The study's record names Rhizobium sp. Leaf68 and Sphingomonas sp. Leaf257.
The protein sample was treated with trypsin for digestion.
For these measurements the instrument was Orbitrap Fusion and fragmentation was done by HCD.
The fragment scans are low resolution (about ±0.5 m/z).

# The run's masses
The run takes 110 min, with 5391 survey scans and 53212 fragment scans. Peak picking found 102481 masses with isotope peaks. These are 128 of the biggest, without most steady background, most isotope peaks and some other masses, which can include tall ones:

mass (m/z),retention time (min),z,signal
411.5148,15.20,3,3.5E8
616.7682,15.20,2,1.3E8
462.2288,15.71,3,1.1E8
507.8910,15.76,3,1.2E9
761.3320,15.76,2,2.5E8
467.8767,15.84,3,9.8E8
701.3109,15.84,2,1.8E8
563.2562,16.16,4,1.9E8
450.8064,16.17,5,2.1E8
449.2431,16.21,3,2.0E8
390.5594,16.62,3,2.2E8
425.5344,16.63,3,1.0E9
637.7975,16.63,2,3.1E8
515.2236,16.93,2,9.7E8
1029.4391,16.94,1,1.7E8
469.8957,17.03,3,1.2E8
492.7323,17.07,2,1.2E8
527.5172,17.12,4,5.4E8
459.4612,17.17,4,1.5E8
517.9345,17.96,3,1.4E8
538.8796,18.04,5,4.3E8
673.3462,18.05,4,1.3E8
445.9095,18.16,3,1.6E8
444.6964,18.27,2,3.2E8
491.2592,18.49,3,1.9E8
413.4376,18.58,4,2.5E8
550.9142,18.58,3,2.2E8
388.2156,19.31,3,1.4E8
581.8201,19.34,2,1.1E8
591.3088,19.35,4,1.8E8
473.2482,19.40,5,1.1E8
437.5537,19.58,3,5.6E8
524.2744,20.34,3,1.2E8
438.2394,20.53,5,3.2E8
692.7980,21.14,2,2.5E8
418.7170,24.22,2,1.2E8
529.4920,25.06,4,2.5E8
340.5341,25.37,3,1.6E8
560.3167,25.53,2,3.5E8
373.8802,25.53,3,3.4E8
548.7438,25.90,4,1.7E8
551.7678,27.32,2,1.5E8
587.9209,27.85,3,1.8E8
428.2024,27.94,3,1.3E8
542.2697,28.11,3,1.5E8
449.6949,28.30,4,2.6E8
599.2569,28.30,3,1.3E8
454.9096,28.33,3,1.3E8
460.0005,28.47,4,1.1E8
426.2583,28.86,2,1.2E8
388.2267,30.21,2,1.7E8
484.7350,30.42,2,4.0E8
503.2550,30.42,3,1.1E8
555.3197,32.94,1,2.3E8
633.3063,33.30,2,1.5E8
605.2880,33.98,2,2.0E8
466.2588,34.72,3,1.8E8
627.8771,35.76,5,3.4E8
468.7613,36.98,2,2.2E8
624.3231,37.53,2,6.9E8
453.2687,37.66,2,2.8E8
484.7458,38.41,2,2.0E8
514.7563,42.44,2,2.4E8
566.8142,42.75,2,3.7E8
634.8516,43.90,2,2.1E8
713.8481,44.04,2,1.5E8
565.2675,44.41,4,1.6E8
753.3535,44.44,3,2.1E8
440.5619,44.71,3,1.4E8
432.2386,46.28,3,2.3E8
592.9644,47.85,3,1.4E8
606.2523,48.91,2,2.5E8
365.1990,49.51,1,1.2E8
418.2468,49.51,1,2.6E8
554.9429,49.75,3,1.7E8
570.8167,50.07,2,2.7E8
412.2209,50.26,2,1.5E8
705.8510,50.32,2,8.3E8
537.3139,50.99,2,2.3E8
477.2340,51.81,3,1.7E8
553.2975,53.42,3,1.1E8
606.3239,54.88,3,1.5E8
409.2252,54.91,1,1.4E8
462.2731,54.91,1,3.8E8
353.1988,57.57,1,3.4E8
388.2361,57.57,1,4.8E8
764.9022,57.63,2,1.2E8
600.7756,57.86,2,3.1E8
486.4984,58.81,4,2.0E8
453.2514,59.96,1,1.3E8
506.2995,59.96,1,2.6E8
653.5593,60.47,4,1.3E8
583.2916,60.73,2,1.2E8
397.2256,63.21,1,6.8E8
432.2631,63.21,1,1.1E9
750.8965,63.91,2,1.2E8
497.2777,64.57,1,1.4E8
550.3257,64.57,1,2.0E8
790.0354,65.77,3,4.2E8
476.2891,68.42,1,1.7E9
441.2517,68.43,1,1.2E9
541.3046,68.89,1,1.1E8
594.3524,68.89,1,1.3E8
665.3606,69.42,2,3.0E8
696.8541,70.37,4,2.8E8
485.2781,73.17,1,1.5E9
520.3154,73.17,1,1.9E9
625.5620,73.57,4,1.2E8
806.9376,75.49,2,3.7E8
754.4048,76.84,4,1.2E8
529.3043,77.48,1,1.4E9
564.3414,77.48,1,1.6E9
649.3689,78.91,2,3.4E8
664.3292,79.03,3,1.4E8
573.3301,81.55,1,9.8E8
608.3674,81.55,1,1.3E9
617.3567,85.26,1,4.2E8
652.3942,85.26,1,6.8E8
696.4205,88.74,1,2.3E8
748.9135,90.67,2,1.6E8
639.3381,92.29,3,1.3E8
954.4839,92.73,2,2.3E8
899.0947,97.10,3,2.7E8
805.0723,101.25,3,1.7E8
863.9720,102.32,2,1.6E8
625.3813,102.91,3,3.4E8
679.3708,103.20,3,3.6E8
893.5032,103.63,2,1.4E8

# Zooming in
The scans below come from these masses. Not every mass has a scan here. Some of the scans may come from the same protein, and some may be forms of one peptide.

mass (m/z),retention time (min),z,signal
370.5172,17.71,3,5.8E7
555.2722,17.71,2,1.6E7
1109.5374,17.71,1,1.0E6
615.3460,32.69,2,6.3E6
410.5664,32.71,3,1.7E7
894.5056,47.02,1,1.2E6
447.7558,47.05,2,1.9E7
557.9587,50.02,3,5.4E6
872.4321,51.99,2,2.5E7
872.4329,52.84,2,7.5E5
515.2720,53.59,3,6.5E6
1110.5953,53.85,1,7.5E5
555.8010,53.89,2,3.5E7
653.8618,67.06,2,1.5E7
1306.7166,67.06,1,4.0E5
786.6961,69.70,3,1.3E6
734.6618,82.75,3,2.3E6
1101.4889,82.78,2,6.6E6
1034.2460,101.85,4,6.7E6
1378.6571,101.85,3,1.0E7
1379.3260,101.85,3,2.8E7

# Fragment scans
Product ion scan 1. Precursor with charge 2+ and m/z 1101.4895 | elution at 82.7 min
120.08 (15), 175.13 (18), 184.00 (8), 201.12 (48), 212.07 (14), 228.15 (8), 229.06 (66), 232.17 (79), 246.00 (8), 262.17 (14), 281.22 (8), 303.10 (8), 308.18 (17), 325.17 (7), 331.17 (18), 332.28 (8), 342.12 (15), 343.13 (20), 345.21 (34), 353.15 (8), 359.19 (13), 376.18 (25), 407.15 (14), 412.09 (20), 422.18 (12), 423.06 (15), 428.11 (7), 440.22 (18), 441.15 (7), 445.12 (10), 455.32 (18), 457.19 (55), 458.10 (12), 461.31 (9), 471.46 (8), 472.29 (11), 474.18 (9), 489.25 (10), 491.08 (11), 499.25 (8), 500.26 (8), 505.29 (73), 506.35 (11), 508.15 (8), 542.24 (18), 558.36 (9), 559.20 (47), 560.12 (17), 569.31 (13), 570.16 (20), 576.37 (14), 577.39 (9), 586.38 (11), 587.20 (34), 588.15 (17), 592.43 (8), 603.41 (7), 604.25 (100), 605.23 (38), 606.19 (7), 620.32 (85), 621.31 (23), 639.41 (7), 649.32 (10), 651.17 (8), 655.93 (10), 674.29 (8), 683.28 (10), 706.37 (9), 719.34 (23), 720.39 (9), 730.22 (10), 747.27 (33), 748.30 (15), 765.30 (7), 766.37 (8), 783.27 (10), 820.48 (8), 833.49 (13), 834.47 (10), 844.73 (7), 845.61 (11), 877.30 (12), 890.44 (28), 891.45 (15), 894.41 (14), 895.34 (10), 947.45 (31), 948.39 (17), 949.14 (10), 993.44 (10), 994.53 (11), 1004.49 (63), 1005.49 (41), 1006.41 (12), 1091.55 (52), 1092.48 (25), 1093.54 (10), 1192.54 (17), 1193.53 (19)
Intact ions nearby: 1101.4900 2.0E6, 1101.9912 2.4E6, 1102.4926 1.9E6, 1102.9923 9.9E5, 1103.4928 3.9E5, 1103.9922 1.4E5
Interpretation: DLNNFC(cam)FVTSGGGNVDC(cam)LGR [0.99]
From: TonB-dependent receptor (NS258_10910, A0A147J7Z4, Sphingomonas sanguinis)
Ion assignments: 175.13 is y1; 232.17 is y2; 345.21 is y3; 505.29 is y4; 620.32 is y5; 719.34 is y6; 833.49 is y7; 890.44 is y8; 947.45 is y9; 1004.49 is y10; 1091.55 is y11; 1192.54 is y12; 229.06 is b2; 343.13 is b3; 457.19 is b4; 604.25 is b5; 603.41 is y5-NH3; 325.17 is b3-H2O; 440.22 is b4-NH3; 587.20 is b5-NH3; 747.27 is b6-NH3; 894.41 is b7-NH3; 993.44 is b8-NH3; 201.12 is a2; 576.37 is a5; 120.08 is immonium F; 441.15 is b4-NH3+i; 458.10 is b4+i; 506.35 is y4+i; 588.15 is b5-NH3+i; 605.23 is b5+i; 621.31 is y5+i; 720.39 is y6+i; 748.30 is b6-NH3+i; 891.45 is y8+i; 895.34 is b7-NH3+i; 948.39 is y9+i; 1005.49 is y10+i

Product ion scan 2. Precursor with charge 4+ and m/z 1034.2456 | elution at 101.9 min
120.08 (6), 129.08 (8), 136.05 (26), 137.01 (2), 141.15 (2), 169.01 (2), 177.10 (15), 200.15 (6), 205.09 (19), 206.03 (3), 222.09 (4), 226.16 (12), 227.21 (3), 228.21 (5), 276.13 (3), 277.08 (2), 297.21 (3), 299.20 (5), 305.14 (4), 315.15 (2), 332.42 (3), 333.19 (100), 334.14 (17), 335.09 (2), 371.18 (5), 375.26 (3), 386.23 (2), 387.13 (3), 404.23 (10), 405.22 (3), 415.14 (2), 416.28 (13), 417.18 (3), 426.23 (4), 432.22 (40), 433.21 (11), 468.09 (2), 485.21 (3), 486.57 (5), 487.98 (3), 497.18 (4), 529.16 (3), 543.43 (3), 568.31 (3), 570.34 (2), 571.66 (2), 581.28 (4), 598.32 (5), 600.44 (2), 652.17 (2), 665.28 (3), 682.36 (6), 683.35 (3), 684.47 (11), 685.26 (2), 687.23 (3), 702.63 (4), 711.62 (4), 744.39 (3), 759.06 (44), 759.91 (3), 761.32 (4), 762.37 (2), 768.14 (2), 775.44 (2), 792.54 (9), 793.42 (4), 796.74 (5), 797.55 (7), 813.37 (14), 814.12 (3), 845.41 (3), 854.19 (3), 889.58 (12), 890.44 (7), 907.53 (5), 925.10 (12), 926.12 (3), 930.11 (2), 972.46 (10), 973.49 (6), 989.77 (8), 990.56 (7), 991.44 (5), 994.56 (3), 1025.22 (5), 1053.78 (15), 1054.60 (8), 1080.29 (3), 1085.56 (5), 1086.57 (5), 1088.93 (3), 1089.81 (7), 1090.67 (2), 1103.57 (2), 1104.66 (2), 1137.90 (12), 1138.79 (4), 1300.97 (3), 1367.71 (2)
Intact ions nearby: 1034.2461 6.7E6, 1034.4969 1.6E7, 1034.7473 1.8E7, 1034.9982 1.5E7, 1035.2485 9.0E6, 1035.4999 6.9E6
Interpretation: GFQVPGTDNLYQTLYYPAAADAANPKPEFSDNFDLGAR [0.99]
From: TonB-dependent receptor (NS258_10910, A0A147J7Z4, Sphingomonas sanguinis)
Ion assignments: 416.28 is y4; 792.54 is y7; 907.53 is y8; 994.56 is y9; 1367.71 is y12; 684.47 is y12(2+); 889.58 is y16(2+); 925.10 is y17(2+); 1053.78 is y20(2+); 1137.90 is y22(2+); 759.06 is y22(3+); 813.37 is y23(3+); 205.09 is b2; 333.19 is b3; 432.22 is b4; 228.21 is y2-H2O; 315.15 is b3-H2O; 568.31 is b6-H2O; 177.10 is a2; 305.14 is a3; 404.23 is a4; 120.08 is immonium F; 136.05 is immonium Y; 417.18 is y4+i; 433.21 is b4+i; 793.42 is y7+i

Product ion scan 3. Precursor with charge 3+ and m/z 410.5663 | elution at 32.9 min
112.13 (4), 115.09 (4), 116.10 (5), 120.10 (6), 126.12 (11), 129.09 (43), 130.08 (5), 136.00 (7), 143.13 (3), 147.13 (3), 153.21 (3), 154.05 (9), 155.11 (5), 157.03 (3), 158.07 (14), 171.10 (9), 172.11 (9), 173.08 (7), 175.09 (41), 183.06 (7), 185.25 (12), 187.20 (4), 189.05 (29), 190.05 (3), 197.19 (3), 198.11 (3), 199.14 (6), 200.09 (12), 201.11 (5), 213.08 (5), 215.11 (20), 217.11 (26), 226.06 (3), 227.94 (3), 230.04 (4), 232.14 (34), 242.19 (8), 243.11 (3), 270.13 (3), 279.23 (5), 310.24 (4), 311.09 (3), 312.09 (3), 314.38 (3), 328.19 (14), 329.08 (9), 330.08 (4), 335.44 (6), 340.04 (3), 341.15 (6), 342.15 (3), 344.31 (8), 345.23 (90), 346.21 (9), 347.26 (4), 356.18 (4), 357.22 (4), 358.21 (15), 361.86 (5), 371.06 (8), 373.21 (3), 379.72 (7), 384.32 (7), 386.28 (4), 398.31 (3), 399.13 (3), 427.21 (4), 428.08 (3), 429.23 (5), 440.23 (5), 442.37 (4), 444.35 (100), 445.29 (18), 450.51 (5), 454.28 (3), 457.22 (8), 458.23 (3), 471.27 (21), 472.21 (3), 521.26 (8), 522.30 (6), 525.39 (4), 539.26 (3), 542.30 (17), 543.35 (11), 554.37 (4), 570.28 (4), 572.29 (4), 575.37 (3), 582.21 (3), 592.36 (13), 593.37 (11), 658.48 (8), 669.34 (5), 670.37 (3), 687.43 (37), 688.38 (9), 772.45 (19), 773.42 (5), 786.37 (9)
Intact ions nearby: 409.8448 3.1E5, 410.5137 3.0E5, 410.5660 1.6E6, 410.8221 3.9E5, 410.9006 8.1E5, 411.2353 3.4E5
Interpretation: SEIKNDVVLGR [0.99]
From: TonB-dependent receptor (NS258_10910, A0A147J7Z4, Sphingomonas sanguinis)
Ion assignments: 175.09 is y1; 232.14 is y2; 345.23 is y3; 444.35 is y4; 658.48 is y6; 772.45 is y7; 217.11 is b2; 572.29 is b5; 687.43 is b6; 786.37 is b7; 158.07 is y1-NH3; 215.11 is y2-NH3; 328.19 is y3-NH3; 189.05 is a2; 445.29 is y4+i; 688.38 is b6+i; 773.42 is y7+i

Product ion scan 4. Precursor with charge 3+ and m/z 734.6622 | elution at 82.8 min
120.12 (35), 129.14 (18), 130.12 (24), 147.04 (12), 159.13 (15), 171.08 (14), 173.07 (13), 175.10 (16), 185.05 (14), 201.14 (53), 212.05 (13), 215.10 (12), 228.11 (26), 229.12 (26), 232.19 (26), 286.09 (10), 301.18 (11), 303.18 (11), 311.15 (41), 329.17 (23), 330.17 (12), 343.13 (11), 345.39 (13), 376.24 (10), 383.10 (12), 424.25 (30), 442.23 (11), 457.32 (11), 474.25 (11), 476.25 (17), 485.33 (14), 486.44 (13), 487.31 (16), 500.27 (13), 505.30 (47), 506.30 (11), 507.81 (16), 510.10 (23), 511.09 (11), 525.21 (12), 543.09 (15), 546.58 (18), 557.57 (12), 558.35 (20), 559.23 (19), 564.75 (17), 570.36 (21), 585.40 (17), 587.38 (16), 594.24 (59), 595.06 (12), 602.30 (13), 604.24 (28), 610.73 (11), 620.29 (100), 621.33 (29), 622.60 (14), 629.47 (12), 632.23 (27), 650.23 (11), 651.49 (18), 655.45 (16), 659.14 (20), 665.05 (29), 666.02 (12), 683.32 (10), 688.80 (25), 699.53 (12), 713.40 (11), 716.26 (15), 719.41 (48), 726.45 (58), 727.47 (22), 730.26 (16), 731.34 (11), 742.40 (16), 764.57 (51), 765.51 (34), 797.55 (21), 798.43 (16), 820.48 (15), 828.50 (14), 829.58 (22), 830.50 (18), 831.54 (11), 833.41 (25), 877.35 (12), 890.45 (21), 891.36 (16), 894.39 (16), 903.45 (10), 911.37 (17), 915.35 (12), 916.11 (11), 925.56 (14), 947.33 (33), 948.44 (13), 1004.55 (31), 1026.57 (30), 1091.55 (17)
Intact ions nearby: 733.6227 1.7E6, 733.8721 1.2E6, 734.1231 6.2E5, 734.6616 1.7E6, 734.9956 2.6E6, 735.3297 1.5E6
The same neutral mass as scan 1, in a different charge state and at about the same time. The peaks in common include that scan's y4, y5, y6, y7, y8, y9, y10 and y11.
Interpretation: DLNNFC(cam)FVTSGGGNVDC(cam)LGR [0.99]
From: TonB-dependent receptor (NS258_10910, A0A147J7Z4, Sphingomonas sanguinis)
Ion assignments: 175.10 is y1; 232.19 is y2; 345.39 is y3; 505.30 is y4; 620.29 is y5; 719.41 is y6; 833.41 is y7; 890.45 is y8; 947.33 is y9; 1004.55 is y10; 1091.55 is y11; 343.13 is b3; 457.32 is b4; 604.24 is b5; 911.37 is b7; 742.40 is b14(2+); 215.10 is y2-NH3; 487.31 is y4-H2O; 602.30 is y5-H2O; 894.39 is b7-NH3; 201.14 is a2; 120.12 is immonium F; 506.30 is y4+i; 621.33 is y5+i; 948.44 is y9+i

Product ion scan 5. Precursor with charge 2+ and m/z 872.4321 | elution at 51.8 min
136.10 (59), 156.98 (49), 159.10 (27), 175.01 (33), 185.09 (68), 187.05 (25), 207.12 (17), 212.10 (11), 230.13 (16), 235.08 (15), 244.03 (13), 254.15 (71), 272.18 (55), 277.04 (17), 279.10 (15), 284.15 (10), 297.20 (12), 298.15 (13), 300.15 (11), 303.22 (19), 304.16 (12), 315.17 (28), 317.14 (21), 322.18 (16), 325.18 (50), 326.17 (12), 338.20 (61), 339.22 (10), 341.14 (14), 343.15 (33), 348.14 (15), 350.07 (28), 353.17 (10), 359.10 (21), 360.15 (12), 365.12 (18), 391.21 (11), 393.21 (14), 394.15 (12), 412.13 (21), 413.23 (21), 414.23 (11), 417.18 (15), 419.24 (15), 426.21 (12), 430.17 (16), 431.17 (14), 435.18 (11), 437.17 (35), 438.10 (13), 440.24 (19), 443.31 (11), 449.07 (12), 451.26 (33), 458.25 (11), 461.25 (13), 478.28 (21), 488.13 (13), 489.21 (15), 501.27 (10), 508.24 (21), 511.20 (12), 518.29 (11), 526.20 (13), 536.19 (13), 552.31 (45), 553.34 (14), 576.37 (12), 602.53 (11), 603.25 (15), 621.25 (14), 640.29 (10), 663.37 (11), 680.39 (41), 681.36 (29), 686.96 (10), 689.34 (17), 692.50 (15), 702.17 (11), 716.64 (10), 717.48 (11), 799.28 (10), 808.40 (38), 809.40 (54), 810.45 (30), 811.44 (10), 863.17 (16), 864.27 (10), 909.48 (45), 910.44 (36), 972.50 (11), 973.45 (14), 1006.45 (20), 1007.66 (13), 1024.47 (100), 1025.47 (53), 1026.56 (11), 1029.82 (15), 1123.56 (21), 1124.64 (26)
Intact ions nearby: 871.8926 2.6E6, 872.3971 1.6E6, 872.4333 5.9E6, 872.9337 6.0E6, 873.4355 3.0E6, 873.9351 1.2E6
Interpretation: LASAYDVDTQQTIYR [0.99]
From: TonB-dependent receptor (NS258_10910, A0A147J7Z4, Sphingomonas sanguinis)
Ion assignments: 175.01 is y1; 338.20 is y2; 451.26 is y3; 552.31 is y4; 680.39 is y5; 808.40 is y6; 909.48 is y7; 1024.47 is y8; 1123.56 is y9; 185.09 is b2; 272.18 is b3; 343.15 is b4; 621.25 is b6; 663.37 is y5-NH3; 1006.45 is y8-H2O; 254.15 is b3-H2O; 325.18 is b4-H2O; 603.25 is b6-H2O; 315.17 is a4; 478.28 is a5; 156.98 is a2 or y1-H2O; 136.10 is immonium Y; 553.34 is y4+i; 1025.47 is y8+i

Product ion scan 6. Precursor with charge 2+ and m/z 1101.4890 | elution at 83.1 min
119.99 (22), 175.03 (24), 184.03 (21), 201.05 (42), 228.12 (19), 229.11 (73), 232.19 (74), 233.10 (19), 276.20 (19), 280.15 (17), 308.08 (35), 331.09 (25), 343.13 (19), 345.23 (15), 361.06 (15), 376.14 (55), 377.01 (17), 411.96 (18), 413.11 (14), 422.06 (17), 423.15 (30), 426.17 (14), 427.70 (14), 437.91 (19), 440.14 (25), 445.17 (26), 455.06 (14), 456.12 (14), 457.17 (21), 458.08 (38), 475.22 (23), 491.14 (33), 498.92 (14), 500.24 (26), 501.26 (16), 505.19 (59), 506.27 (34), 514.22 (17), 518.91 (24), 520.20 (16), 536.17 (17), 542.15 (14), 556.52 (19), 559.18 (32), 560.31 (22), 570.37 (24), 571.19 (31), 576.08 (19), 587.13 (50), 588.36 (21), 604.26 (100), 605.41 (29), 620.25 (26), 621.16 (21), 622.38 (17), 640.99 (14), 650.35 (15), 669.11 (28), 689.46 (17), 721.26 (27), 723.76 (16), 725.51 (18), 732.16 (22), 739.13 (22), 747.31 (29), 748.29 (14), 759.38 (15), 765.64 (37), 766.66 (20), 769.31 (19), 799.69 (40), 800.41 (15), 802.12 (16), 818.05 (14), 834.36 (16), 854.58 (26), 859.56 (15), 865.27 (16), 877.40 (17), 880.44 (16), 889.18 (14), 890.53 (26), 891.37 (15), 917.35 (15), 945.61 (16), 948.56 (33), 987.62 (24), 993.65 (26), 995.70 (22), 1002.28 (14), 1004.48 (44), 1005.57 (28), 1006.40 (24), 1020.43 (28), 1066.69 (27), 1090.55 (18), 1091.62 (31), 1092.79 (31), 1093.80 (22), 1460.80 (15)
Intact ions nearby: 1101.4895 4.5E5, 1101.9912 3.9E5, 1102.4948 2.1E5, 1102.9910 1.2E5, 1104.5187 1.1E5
The same precursor as scan 1 and at about the same time. The peaks in common include that scan's y1, y2, y3, y4, y5, y8, y10 and y11.
Interpretation: DLNNFC(cam)FVTSGGGNVDC(cam)LGR [0.99]
From: TonB-dependent receptor (NS258_10910, A0A147J7Z4, Sphingomonas sanguinis)
Ion assignments: 175.03 is y1; 232.19 is y2; 345.23 is y3; 505.19 is y4; 620.25 is y5; 890.53 is y8; 1004.48 is y10; 1091.62 is y11; 799.69 is y15(2+); 987.62 is y18(2+); 229.11 is b2; 343.13 is b3; 457.17 is b4; 604.26 is b5; 440.14 is b4-NH3; 747.31 is b6-NH3; 201.05 is a2; 119.99 is immonium F; 605.41 is b5+i; 748.29 is b6-NH3+i; 891.37 is y8+i; 1005.57 is y10+i

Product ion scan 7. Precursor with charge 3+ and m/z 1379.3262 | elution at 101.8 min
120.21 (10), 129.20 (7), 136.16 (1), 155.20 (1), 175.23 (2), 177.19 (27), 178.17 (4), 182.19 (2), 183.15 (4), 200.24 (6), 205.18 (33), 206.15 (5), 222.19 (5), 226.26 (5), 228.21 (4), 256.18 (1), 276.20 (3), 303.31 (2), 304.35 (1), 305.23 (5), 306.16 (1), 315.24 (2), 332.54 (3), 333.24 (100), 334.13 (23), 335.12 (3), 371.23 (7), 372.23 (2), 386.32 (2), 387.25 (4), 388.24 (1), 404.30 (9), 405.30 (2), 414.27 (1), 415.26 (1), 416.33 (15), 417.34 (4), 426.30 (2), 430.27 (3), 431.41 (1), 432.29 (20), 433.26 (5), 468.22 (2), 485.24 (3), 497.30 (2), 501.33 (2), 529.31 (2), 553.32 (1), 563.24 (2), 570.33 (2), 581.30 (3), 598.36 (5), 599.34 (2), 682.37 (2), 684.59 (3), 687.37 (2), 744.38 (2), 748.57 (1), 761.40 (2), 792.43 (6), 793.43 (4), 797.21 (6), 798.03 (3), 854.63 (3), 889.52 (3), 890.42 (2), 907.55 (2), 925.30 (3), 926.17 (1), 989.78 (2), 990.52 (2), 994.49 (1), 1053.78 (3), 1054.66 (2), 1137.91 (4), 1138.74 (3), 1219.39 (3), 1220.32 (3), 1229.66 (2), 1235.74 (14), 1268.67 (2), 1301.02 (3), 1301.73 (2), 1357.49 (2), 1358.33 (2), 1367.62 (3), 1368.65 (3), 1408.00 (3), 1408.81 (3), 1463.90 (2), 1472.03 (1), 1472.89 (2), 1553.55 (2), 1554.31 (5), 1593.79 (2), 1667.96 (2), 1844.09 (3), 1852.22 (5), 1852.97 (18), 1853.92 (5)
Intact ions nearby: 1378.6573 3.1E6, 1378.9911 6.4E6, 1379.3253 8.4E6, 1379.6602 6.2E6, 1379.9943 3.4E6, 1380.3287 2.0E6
Interpretation: GFQVPGTDNLYQTLYYPAAADAANPKPEFSDNFDLGAR as its M+2 isotope [0.50]; GFQVPGTDNLYQTLYYPAAADAAN(deam)PKPEFSDNFDLGAR as its M+1 isotope [0.45]
The 1 Da shift has two readings: isotope or deamidation.
From: TonB-dependent receptor (NS258_10910, A0A147J7Z4, Sphingomonas sanguinis)
Ion assignments (first sequence): 175.23 is y1; 416.33 is y4; 792.43 is y7; 1367.62 is y12; 1053.78 is y20(2+); 1219.39 is y23(2+); 1408.00 is y26(2+); 1553.55 is y28(2+); 1852.22 is y34(2+); 205.18 is b2; 333.24 is b3; 432.29 is b4; 529.31 is b5; 687.37 is b7; 228.21 is y2-H2O; 177.19 is a2; 305.23 is a3; 404.30 is a4; 120.21 is immonium F; 136.16 is immonium Y; 417.34 is y4+i; 433.26 is b4+i; 793.43 is y7+i; 1368.65 is y12+i

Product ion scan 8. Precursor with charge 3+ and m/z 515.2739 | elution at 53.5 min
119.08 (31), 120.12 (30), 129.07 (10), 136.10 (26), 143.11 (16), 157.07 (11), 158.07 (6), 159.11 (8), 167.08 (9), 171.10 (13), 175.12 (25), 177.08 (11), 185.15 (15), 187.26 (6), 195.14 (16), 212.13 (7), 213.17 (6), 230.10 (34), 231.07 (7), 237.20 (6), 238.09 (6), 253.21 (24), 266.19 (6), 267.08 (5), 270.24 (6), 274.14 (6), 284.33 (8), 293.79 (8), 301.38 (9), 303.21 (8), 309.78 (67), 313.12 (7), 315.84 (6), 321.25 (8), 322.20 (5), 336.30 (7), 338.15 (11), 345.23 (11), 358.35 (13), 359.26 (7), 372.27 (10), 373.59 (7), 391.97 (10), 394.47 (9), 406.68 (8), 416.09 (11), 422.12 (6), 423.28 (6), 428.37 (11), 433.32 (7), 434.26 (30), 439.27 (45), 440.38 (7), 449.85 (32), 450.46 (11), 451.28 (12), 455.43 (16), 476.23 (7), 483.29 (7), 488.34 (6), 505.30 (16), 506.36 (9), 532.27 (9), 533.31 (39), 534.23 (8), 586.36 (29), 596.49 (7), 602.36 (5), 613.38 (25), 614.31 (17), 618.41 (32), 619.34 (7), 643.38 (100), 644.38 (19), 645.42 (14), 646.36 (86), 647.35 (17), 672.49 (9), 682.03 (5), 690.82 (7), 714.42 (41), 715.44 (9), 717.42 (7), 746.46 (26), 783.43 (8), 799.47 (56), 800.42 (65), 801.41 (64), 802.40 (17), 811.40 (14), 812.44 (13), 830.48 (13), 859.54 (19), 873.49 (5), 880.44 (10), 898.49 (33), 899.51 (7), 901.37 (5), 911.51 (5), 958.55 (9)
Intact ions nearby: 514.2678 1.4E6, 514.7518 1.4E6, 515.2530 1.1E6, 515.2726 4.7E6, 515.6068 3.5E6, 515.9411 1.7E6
Interpretation: YNRVLPSAGFTYR [0.99]
From: TonB-dependent receptor (NS258_10910, A0A147J7Z4, Sphingomonas sanguinis)
Ion assignments: 175.12 is y1; 338.15 is y2; 439.27 is y3; 586.36 is y4; 293.79 is y4(2+); 643.38 is y5; 714.42 is y6; 898.49 is y8; 449.85 is y8(2+); 690.82 is y12(2+); 434.26 is b3; 533.31 is b4; 646.36 is b5; 372.27 is b6(2+); 830.48 is b7; 451.28 is b8(2+); 958.55 is b9; 783.43 is y7-H2O; 505.30 is a4; 618.41 is a5; 120.12 is immonium F; 136.10 is immonium Y; 440.38 is y3+i; 534.23 is b4+i; 644.38 is y5+i; 647.35 is b5+i; 715.44 is y6+i; 899.51 is y8+i

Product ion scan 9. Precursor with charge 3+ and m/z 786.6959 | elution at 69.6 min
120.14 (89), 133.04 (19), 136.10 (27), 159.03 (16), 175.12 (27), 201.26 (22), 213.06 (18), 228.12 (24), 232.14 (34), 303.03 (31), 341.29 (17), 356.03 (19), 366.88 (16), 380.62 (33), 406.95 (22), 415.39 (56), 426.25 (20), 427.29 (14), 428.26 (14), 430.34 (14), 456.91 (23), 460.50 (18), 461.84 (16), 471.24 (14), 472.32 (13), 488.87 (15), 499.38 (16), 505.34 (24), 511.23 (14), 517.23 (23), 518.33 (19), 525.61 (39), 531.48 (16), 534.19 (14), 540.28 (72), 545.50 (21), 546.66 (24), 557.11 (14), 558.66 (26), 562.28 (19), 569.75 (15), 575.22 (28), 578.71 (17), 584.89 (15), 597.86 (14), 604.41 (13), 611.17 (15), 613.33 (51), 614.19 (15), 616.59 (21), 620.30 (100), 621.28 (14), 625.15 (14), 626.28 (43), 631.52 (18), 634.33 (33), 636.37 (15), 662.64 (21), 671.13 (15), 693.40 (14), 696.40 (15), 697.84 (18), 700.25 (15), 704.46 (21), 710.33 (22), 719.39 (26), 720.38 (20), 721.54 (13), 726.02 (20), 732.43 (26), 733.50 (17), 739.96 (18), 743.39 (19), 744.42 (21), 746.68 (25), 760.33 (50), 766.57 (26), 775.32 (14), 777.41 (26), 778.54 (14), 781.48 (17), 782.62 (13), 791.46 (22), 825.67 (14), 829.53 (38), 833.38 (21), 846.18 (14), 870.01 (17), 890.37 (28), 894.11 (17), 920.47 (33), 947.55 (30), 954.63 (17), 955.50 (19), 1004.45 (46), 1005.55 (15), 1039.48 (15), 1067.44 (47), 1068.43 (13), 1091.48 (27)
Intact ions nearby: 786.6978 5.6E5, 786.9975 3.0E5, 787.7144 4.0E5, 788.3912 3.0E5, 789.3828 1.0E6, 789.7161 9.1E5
Relative to scan 4, this peptide measures about 156.10 Da heavier. Shared peaks include scan 4's y4, y5, y6, y7, y8, y9, y10 and y11. Shifted by that mass: that scan's b4 to 613.33 (b5 here), b5 to 760.33 (b6 here), b7 to 1067.44 (b8 here).
Interpretation: RDLNNFC(cam)FVTSGGGNVDC(cam)LGR [0.99]
From: TonB-dependent receptor (NS258_10910, A0A147J7Z4, Sphingomonas sanguinis)
Ion assignments: 175.12 is y1; 232.14 is y2; 505.34 is y4; 620.30 is y5; 719.39 is y6; 833.38 is y7; 890.37 is y8; 947.55 is y9; 1004.45 is y10; 1091.48 is y11; 613.33 is b5; 760.33 is b6; 380.62 is b6(2+); 920.47 is b7; 1067.44 is b8; 534.19 is b8(2+); 634.33 is b10(2+); 870.01 is b16(2+); 743.39 is b6-NH3; 120.14 is immonium F; 614.19 is b5+i; 621.28 is y5+i; 1005.55 is y10+i; 1068.43 is b8+i

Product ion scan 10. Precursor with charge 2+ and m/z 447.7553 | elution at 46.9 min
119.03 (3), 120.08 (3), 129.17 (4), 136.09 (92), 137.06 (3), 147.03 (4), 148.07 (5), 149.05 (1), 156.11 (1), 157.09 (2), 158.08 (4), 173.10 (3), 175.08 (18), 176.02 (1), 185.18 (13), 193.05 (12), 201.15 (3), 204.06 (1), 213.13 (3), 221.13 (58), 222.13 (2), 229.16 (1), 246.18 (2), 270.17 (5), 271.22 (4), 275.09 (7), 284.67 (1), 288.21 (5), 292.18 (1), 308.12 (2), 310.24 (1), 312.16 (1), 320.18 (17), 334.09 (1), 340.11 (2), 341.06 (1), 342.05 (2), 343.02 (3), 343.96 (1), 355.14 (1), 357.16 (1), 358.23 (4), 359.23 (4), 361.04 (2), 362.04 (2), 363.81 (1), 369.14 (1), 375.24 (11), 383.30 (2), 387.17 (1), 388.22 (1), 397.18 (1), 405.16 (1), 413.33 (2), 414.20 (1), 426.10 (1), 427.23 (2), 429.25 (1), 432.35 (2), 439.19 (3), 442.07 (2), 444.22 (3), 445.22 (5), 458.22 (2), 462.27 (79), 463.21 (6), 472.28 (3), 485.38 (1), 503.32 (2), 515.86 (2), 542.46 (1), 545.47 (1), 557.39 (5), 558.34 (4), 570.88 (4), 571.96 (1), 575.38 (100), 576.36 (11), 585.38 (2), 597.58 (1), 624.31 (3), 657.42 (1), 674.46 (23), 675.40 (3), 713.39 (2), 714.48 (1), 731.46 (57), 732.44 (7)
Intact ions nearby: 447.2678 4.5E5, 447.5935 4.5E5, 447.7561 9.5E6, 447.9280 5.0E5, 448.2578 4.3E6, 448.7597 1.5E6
Interpretation: YGVISSLR [0.99]
From: TonB-dependent receptor (NS258_10910, A0A147J7Z4, Sphingomonas sanguinis)
Ion assignments: 175.08 is y1; 288.21 is y2; 375.24 is y3; 462.27 is y4; 575.38 is y5; 674.46 is y6; 731.46 is y7; 221.13 is b2; 320.18 is b3; 158.08 is y1-NH3; 270.17 is y2-H2O; 358.23 is y3-NH3; 444.22 is y4-H2O; 445.22 is y4-NH3; 557.39 is y5-H2O; 713.39 is y7-H2O; 193.05 is a2; 463.21 is y4+i; 576.36 is y5+i; 675.40 is y6+i; 714.48 is y7-H2O+i; 732.44 is y7+i

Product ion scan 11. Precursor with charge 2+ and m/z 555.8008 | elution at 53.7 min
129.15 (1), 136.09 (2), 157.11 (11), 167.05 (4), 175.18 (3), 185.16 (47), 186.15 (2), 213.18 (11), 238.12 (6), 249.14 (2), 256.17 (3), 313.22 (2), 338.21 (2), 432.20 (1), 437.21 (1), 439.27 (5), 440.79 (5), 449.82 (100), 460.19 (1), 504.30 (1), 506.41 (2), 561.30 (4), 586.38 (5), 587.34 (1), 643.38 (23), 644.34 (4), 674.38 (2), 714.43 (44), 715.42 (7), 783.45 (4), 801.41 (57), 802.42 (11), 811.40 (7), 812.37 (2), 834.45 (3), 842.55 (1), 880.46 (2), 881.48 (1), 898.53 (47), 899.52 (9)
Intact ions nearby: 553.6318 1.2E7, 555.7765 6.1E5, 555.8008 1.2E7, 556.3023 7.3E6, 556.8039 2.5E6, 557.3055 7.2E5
Relative to scan 8, this peptide measures about 433.21 Da lighter. Shared peaks include that scan's y1, y2, y3, y4, y5, y6, y8 and y8(2+). Moved by the same mass: scan 8's b5 to 213.18 (b2 here).
Interpretation: VLPSAGFTYR [0.99]
From: TonB-dependent receptor (NS258_10910, A0A147J7Z4, Sphingomonas sanguinis)
Ion assignments: 175.18 is y1; 338.21 is y2; 439.27 is y3; 586.38 is y4; 643.38 is y5; 714.43 is y6; 801.41 is y7; 898.53 is y8; 449.82 is y8(2+); 213.18 is b2; 157.11 is y1-H2O; 783.45 is y7-H2O; 440.79 is y8-H2O(2+); 185.16 is a2; 136.09 is immonium Y; 587.34 is y4+i; 644.34 is y5+i; 715.42 is y6+i; 802.42 is y7+i; 899.52 is y8+i

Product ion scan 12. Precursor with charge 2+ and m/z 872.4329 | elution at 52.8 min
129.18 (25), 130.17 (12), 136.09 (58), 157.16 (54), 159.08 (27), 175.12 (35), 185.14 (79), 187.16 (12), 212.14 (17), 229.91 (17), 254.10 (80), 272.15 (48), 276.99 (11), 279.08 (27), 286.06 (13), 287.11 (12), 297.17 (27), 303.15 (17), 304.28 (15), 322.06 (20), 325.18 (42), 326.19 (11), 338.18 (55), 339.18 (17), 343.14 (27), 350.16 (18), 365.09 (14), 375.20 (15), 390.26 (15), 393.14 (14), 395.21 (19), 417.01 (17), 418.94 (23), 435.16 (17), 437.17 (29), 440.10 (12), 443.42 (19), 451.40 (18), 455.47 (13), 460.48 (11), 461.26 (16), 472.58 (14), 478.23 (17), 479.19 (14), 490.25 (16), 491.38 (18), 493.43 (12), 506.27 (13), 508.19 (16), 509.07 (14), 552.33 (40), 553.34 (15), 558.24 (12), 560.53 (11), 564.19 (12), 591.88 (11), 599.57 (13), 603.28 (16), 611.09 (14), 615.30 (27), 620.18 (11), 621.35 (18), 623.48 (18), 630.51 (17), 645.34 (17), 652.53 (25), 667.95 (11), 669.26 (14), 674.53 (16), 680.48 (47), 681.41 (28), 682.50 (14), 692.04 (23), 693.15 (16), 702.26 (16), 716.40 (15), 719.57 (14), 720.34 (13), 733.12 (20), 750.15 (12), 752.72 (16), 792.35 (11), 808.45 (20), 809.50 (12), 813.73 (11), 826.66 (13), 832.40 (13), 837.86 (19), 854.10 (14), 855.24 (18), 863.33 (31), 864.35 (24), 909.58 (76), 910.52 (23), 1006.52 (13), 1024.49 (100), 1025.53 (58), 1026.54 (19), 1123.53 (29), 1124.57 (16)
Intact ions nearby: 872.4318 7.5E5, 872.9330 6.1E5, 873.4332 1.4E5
Same precursor as scan 5. Shared peaks include scan 5's y2, y3, y4, y5, y6, y7, y8 and y9.
Interpretation: LASAYDVDTQQTIYR [0.99]
From: TonB-dependent receptor (NS258_10910, A0A147J7Z4, Sphingomonas sanguinis)
Ion assignments: 175.12 is y1; 338.18 is y2; 451.40 is y3; 552.33 is y4; 680.48 is y5; 808.45 is y6; 909.58 is y7; 1024.49 is y8; 1123.53 is y9; 185.14 is b2; 272.15 is b3; 343.14 is b4; 506.27 is b5; 621.35 is b6; 1006.52 is y8-H2O; 254.10 is b3-H2O; 325.18 is b4-H2O; 603.28 is b6-H2O; 157.16 is a2; 478.23 is a5; 863.33 is precursor-H2O(2+); 136.09 is immonium Y; 553.34 is y4+i; 809.50 is y6+i; 910.52 is y7+i; 1025.53 is y8+i; 1124.57 is y9+i

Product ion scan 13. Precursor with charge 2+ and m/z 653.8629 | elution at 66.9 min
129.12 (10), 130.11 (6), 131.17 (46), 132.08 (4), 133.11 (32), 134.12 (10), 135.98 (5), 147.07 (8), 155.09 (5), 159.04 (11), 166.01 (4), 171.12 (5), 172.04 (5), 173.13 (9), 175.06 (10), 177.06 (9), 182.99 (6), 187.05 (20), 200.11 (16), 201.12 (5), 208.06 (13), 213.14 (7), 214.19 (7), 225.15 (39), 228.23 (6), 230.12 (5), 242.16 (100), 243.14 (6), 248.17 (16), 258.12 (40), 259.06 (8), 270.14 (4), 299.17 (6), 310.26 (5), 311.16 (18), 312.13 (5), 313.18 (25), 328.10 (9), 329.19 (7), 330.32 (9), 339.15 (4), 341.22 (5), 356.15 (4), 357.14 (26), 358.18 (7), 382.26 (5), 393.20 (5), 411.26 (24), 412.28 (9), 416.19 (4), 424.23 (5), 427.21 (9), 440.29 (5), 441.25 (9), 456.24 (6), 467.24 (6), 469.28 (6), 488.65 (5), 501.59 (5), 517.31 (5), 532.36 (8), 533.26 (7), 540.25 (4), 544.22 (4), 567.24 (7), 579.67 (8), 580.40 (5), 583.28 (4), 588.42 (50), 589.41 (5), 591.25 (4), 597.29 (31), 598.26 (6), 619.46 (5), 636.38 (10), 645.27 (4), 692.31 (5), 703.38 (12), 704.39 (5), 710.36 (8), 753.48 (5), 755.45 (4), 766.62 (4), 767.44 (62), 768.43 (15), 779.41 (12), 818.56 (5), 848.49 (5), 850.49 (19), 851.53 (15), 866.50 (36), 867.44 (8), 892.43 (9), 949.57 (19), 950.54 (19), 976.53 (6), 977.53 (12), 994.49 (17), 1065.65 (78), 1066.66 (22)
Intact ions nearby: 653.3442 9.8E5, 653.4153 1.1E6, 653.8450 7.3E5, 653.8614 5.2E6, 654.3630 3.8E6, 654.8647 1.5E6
Interpretation: IQAQVGLWYTK [0.99]
From: TonB-dependent receptor (NS258_10910, A0A147J7Z4, Sphingomonas sanguinis)
Ion assignments: 147.07 is y1; 248.17 is y2; 411.26 is y3; 597.29 is y4; 710.36 is y5; 767.44 is y6; 866.50 is y7; 994.49 is y8; 1065.65 is y9; 242.16 is b2; 313.18 is b3; 441.25 is b4; 540.25 is b5; 129.12 is y1-H2O; 230.12 is y2-H2O; 393.20 is y3-H2O; 848.49 is y7-H2O; 976.53 is y8-H2O; 977.53 is y8-NH3; 588.42 is y10-H2O(2+); 225.15 is b2-NH3; 424.23 is b4-NH3; 159.04 is immonium W; 412.28 is y3+i; 598.26 is y4+i; 768.43 is y6+i; 867.44 is y7+i; 1066.66 is y9+i

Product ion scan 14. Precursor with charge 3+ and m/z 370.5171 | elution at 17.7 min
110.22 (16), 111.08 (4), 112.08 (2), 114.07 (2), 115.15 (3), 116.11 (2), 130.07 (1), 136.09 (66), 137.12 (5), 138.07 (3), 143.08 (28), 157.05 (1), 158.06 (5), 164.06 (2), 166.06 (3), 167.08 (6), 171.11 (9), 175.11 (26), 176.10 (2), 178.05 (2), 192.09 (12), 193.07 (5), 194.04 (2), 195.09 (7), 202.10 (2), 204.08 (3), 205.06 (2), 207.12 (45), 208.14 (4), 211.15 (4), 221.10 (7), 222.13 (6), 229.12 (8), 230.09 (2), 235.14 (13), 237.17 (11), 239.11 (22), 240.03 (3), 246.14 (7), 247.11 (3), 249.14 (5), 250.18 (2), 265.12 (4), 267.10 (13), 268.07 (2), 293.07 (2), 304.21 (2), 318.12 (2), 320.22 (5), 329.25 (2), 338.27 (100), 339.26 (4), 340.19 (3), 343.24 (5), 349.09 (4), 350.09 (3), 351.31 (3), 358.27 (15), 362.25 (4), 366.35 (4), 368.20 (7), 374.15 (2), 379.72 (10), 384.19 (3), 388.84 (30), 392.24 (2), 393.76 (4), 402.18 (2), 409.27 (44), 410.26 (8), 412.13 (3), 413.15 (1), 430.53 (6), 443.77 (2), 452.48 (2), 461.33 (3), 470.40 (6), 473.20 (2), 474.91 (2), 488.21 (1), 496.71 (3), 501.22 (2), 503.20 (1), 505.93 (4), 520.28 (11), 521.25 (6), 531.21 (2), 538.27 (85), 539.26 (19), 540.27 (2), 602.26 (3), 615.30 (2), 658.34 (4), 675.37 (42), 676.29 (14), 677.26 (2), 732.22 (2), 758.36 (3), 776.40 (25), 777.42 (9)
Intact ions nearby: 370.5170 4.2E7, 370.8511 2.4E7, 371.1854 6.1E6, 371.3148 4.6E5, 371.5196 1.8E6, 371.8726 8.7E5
Interpretation: VAYTHEYAR [0.99]
From: TonB-dependent receptor (NS258_10910, A0A147J7Z4, Sphingomonas sanguinis)
Ion assignments: 175.11 is y1; 246.14 is y2; 409.27 is y3; 538.27 is y4; 675.37 is y5; 338.27 is y5(2+); 776.40 is y6; 388.84 is y6(2+); 171.11 is b2; 392.24 is y3-NH3; 520.28 is y4-H2O; 379.72 is y6-H2O(2+); 143.08 is a2; 110.22 is immonium H; 136.09 is immonium Y; 410.26 is y3+i; 539.26 is y4+i; 676.29 is y5+i; 777.42 is y6+i

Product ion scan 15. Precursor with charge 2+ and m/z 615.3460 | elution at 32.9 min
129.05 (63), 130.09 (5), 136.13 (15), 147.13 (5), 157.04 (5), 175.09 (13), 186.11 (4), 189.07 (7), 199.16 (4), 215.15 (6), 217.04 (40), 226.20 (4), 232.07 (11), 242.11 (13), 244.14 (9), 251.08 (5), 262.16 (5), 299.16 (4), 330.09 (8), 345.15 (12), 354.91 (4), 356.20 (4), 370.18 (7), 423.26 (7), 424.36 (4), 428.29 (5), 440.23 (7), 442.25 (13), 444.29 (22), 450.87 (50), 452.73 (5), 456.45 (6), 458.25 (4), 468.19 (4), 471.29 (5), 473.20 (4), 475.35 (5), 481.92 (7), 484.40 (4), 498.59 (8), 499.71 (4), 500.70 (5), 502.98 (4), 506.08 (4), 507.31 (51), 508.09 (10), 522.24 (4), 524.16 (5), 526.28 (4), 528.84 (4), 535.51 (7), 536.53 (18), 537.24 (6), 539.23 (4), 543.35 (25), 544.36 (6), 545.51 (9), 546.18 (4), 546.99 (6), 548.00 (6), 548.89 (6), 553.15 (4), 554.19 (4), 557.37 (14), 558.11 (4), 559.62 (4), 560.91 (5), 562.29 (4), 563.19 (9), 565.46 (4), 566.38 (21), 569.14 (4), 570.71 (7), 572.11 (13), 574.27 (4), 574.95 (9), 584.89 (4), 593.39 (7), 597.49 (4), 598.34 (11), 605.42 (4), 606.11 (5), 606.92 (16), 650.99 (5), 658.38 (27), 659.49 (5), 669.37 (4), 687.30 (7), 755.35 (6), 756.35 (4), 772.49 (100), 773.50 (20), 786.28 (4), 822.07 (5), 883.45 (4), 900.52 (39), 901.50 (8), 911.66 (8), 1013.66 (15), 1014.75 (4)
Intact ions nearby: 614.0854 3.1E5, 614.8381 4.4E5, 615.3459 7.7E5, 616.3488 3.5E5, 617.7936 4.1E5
The same neutral mass as scan 3, in a different charge state and at about the same time. Shared peaks include scan 3's b2, b6, y1, y2, y3, y4, y6 and y7.
Interpretation: SEIKNDVVLGR [0.99]
From: TonB-dependent receptor (NS258_10910, A0A147J7Z4, Sphingomonas sanguinis)
Ion assignments: 175.09 is y1; 232.07 is y2; 345.15 is y3; 444.29 is y4; 543.35 is y5; 658.38 is y6; 772.49 is y7; 900.52 is y8; 450.87 is y8(2+); 1013.66 is y9; 507.31 is y9(2+); 217.04 is b2; 330.09 is b3; 458.25 is b4; 687.30 is b6; 215.15 is y2-NH3; 526.28 is y5-NH3; 755.35 is y7-NH3; 883.45 is y8-NH3; 199.16 is b2-H2O; 440.23 is b4-H2O; 554.19 is b5-H2O; 669.37 is b6-H2O; 189.07 is a2; 572.11 is y10(2+) or b5; 544.36 is y5+i; 659.49 is y6+i; 773.50 is y7+i; 901.50 is y8+i; 1014.75 is y9+i

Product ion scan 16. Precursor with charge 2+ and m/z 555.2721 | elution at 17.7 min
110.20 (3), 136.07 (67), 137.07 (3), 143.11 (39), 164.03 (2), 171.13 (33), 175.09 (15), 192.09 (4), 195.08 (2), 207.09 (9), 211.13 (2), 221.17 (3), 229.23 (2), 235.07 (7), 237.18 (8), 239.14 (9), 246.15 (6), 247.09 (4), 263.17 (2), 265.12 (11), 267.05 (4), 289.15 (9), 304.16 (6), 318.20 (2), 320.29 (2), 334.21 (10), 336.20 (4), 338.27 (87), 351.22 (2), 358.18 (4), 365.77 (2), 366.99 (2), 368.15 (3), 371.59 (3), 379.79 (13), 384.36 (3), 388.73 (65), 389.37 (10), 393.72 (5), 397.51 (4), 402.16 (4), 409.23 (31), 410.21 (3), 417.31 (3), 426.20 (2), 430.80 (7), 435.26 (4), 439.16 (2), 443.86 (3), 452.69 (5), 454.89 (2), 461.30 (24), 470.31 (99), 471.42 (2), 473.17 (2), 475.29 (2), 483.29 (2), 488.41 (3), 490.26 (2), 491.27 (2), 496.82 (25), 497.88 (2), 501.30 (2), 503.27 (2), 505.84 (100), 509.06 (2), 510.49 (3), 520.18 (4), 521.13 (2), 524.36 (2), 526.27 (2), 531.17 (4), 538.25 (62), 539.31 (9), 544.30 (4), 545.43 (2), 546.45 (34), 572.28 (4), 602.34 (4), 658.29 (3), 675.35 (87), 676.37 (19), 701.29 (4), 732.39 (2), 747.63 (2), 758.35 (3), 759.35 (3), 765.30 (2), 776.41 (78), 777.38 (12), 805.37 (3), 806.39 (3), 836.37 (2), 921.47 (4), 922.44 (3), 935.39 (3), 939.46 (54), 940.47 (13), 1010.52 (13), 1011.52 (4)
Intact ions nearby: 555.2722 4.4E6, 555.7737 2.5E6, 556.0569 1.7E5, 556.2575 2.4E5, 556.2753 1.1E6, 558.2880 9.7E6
The same neutral mass as scan 14, at another charge and at about the same time. Shared peaks include that scan's y1, y2, y3, y4, y5, y5(2+), y6 and y6(2+).
Interpretation: VAYTHEYAR [0.99]
From: TonB-dependent receptor (NS258_10910, A0A147J7Z4, Sphingomonas sanguinis)
Ion assignments: 175.09 is y1; 246.15 is y2; 409.23 is y3; 538.25 is y4; 675.35 is y5; 338.27 is y5(2+); 776.41 is y6; 388.73 is y6(2+); 939.46 is y7; 470.31 is y7(2+); 1010.52 is y8; 505.84 is y8(2+); 171.13 is b2; 334.21 is b3; 435.26 is b4; 572.28 is b5; 701.29 is b6; 935.39 is b8; 520.18 is y4-H2O; 658.29 is y5-NH3; 758.35 is y6-H2O; 759.35 is y6-NH3; 379.79 is y6-H2O(2+); 921.47 is y7-H2O; 461.30 is y7-H2O(2+); 496.82 is y8-H2O(2+); 417.31 is b4-H2O; 143.11 is a2; 544.30 is a5; 546.45 is precursor-H2O(2+); 110.20 is immonium H; 136.07 is immonium Y; 410.21 is y3+i; 539.31 is y4+i; 676.37 is y5+i; 777.38 is y6+i; 940.47 is y7+i; 1011.52 is y8+i

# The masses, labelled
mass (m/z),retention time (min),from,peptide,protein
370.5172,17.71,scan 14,VAYTHEYAR,TonB-dependent receptor (A0A147J7Z4)
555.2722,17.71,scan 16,VAYTHEYAR,TonB-dependent receptor (A0A147J7Z4)
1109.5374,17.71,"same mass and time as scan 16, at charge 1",VAYTHEYAR,TonB-dependent receptor (A0A147J7Z4)
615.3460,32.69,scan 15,SEIKNDVVLGR,TonB-dependent receptor (A0A147J7Z4)
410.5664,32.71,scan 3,SEIKNDVVLGR,TonB-dependent receptor (A0A147J7Z4)
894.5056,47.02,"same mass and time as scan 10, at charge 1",YGVISSLR,TonB-dependent receptor (A0A147J7Z4)
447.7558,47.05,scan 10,YGVISSLR,TonB-dependent receptor (A0A147J7Z4)
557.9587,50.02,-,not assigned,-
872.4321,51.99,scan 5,LASAYDVDTQQTIYR,TonB-dependent receptor (A0A147J7Z4)
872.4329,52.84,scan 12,LASAYDVDTQQTIYR,TonB-dependent receptor (A0A147J7Z4)
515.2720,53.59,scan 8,YNRVLPSAGFTYR,TonB-dependent receptor (A0A147J7Z4)
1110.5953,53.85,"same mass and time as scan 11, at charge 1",VLPSAGFTYR,TonB-dependent receptor (A0A147J7Z4)
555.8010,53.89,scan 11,VLPSAGFTYR,TonB-dependent receptor (A0A147J7Z4)
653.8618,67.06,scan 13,IQAQVGLWYTK,TonB-dependent receptor (A0A147J7Z4)
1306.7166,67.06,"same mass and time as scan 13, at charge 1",IQAQVGLWYTK,TonB-dependent receptor (A0A147J7Z4)
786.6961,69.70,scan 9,RDLNNFC(cam)FVTSGGGNVDC(cam)LGR,TonB-dependent receptor (A0A147J7Z4)
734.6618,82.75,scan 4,DLNNFC(cam)FVTSGGGNVDC(cam)LGR,TonB-dependent receptor (A0A147J7Z4)
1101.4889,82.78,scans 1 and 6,DLNNFC(cam)FVTSGGGNVDC(cam)LGR,TonB-dependent receptor (A0A147J7Z4)
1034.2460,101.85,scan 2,GFQVPGTDNLYQTLYYPAAADAANPKPEFSDNFDLGAR,TonB-dependent receptor (A0A147J7Z4)
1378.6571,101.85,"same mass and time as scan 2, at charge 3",GFQVPGTDNLYQTLYYPAAADAANPKPEFSDNFDLGAR,TonB-dependent receptor (A0A147J7Z4)
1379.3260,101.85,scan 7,GFQVPGTDNLYQTLYYPAAADAANPKPEFSDNFDLGAR as its M+2 isotope (uncertain),TonB-dependent receptor (A0A147J7Z4)

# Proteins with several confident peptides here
- Scans 1, 2, 3, 4, 5, 6, 7, 8, 9, 10, 11, 12, 13, 14, 15 and 16: 10 peptides of TonB-dependent receptor (NS258_10910, A0A147J7Z4, Sphingomonas sanguinis). These scans cover residues 439-446, 457-465, 539-559, 596-608, 622-659, 665-675, 680-694 and 727-737 of its 918 residues.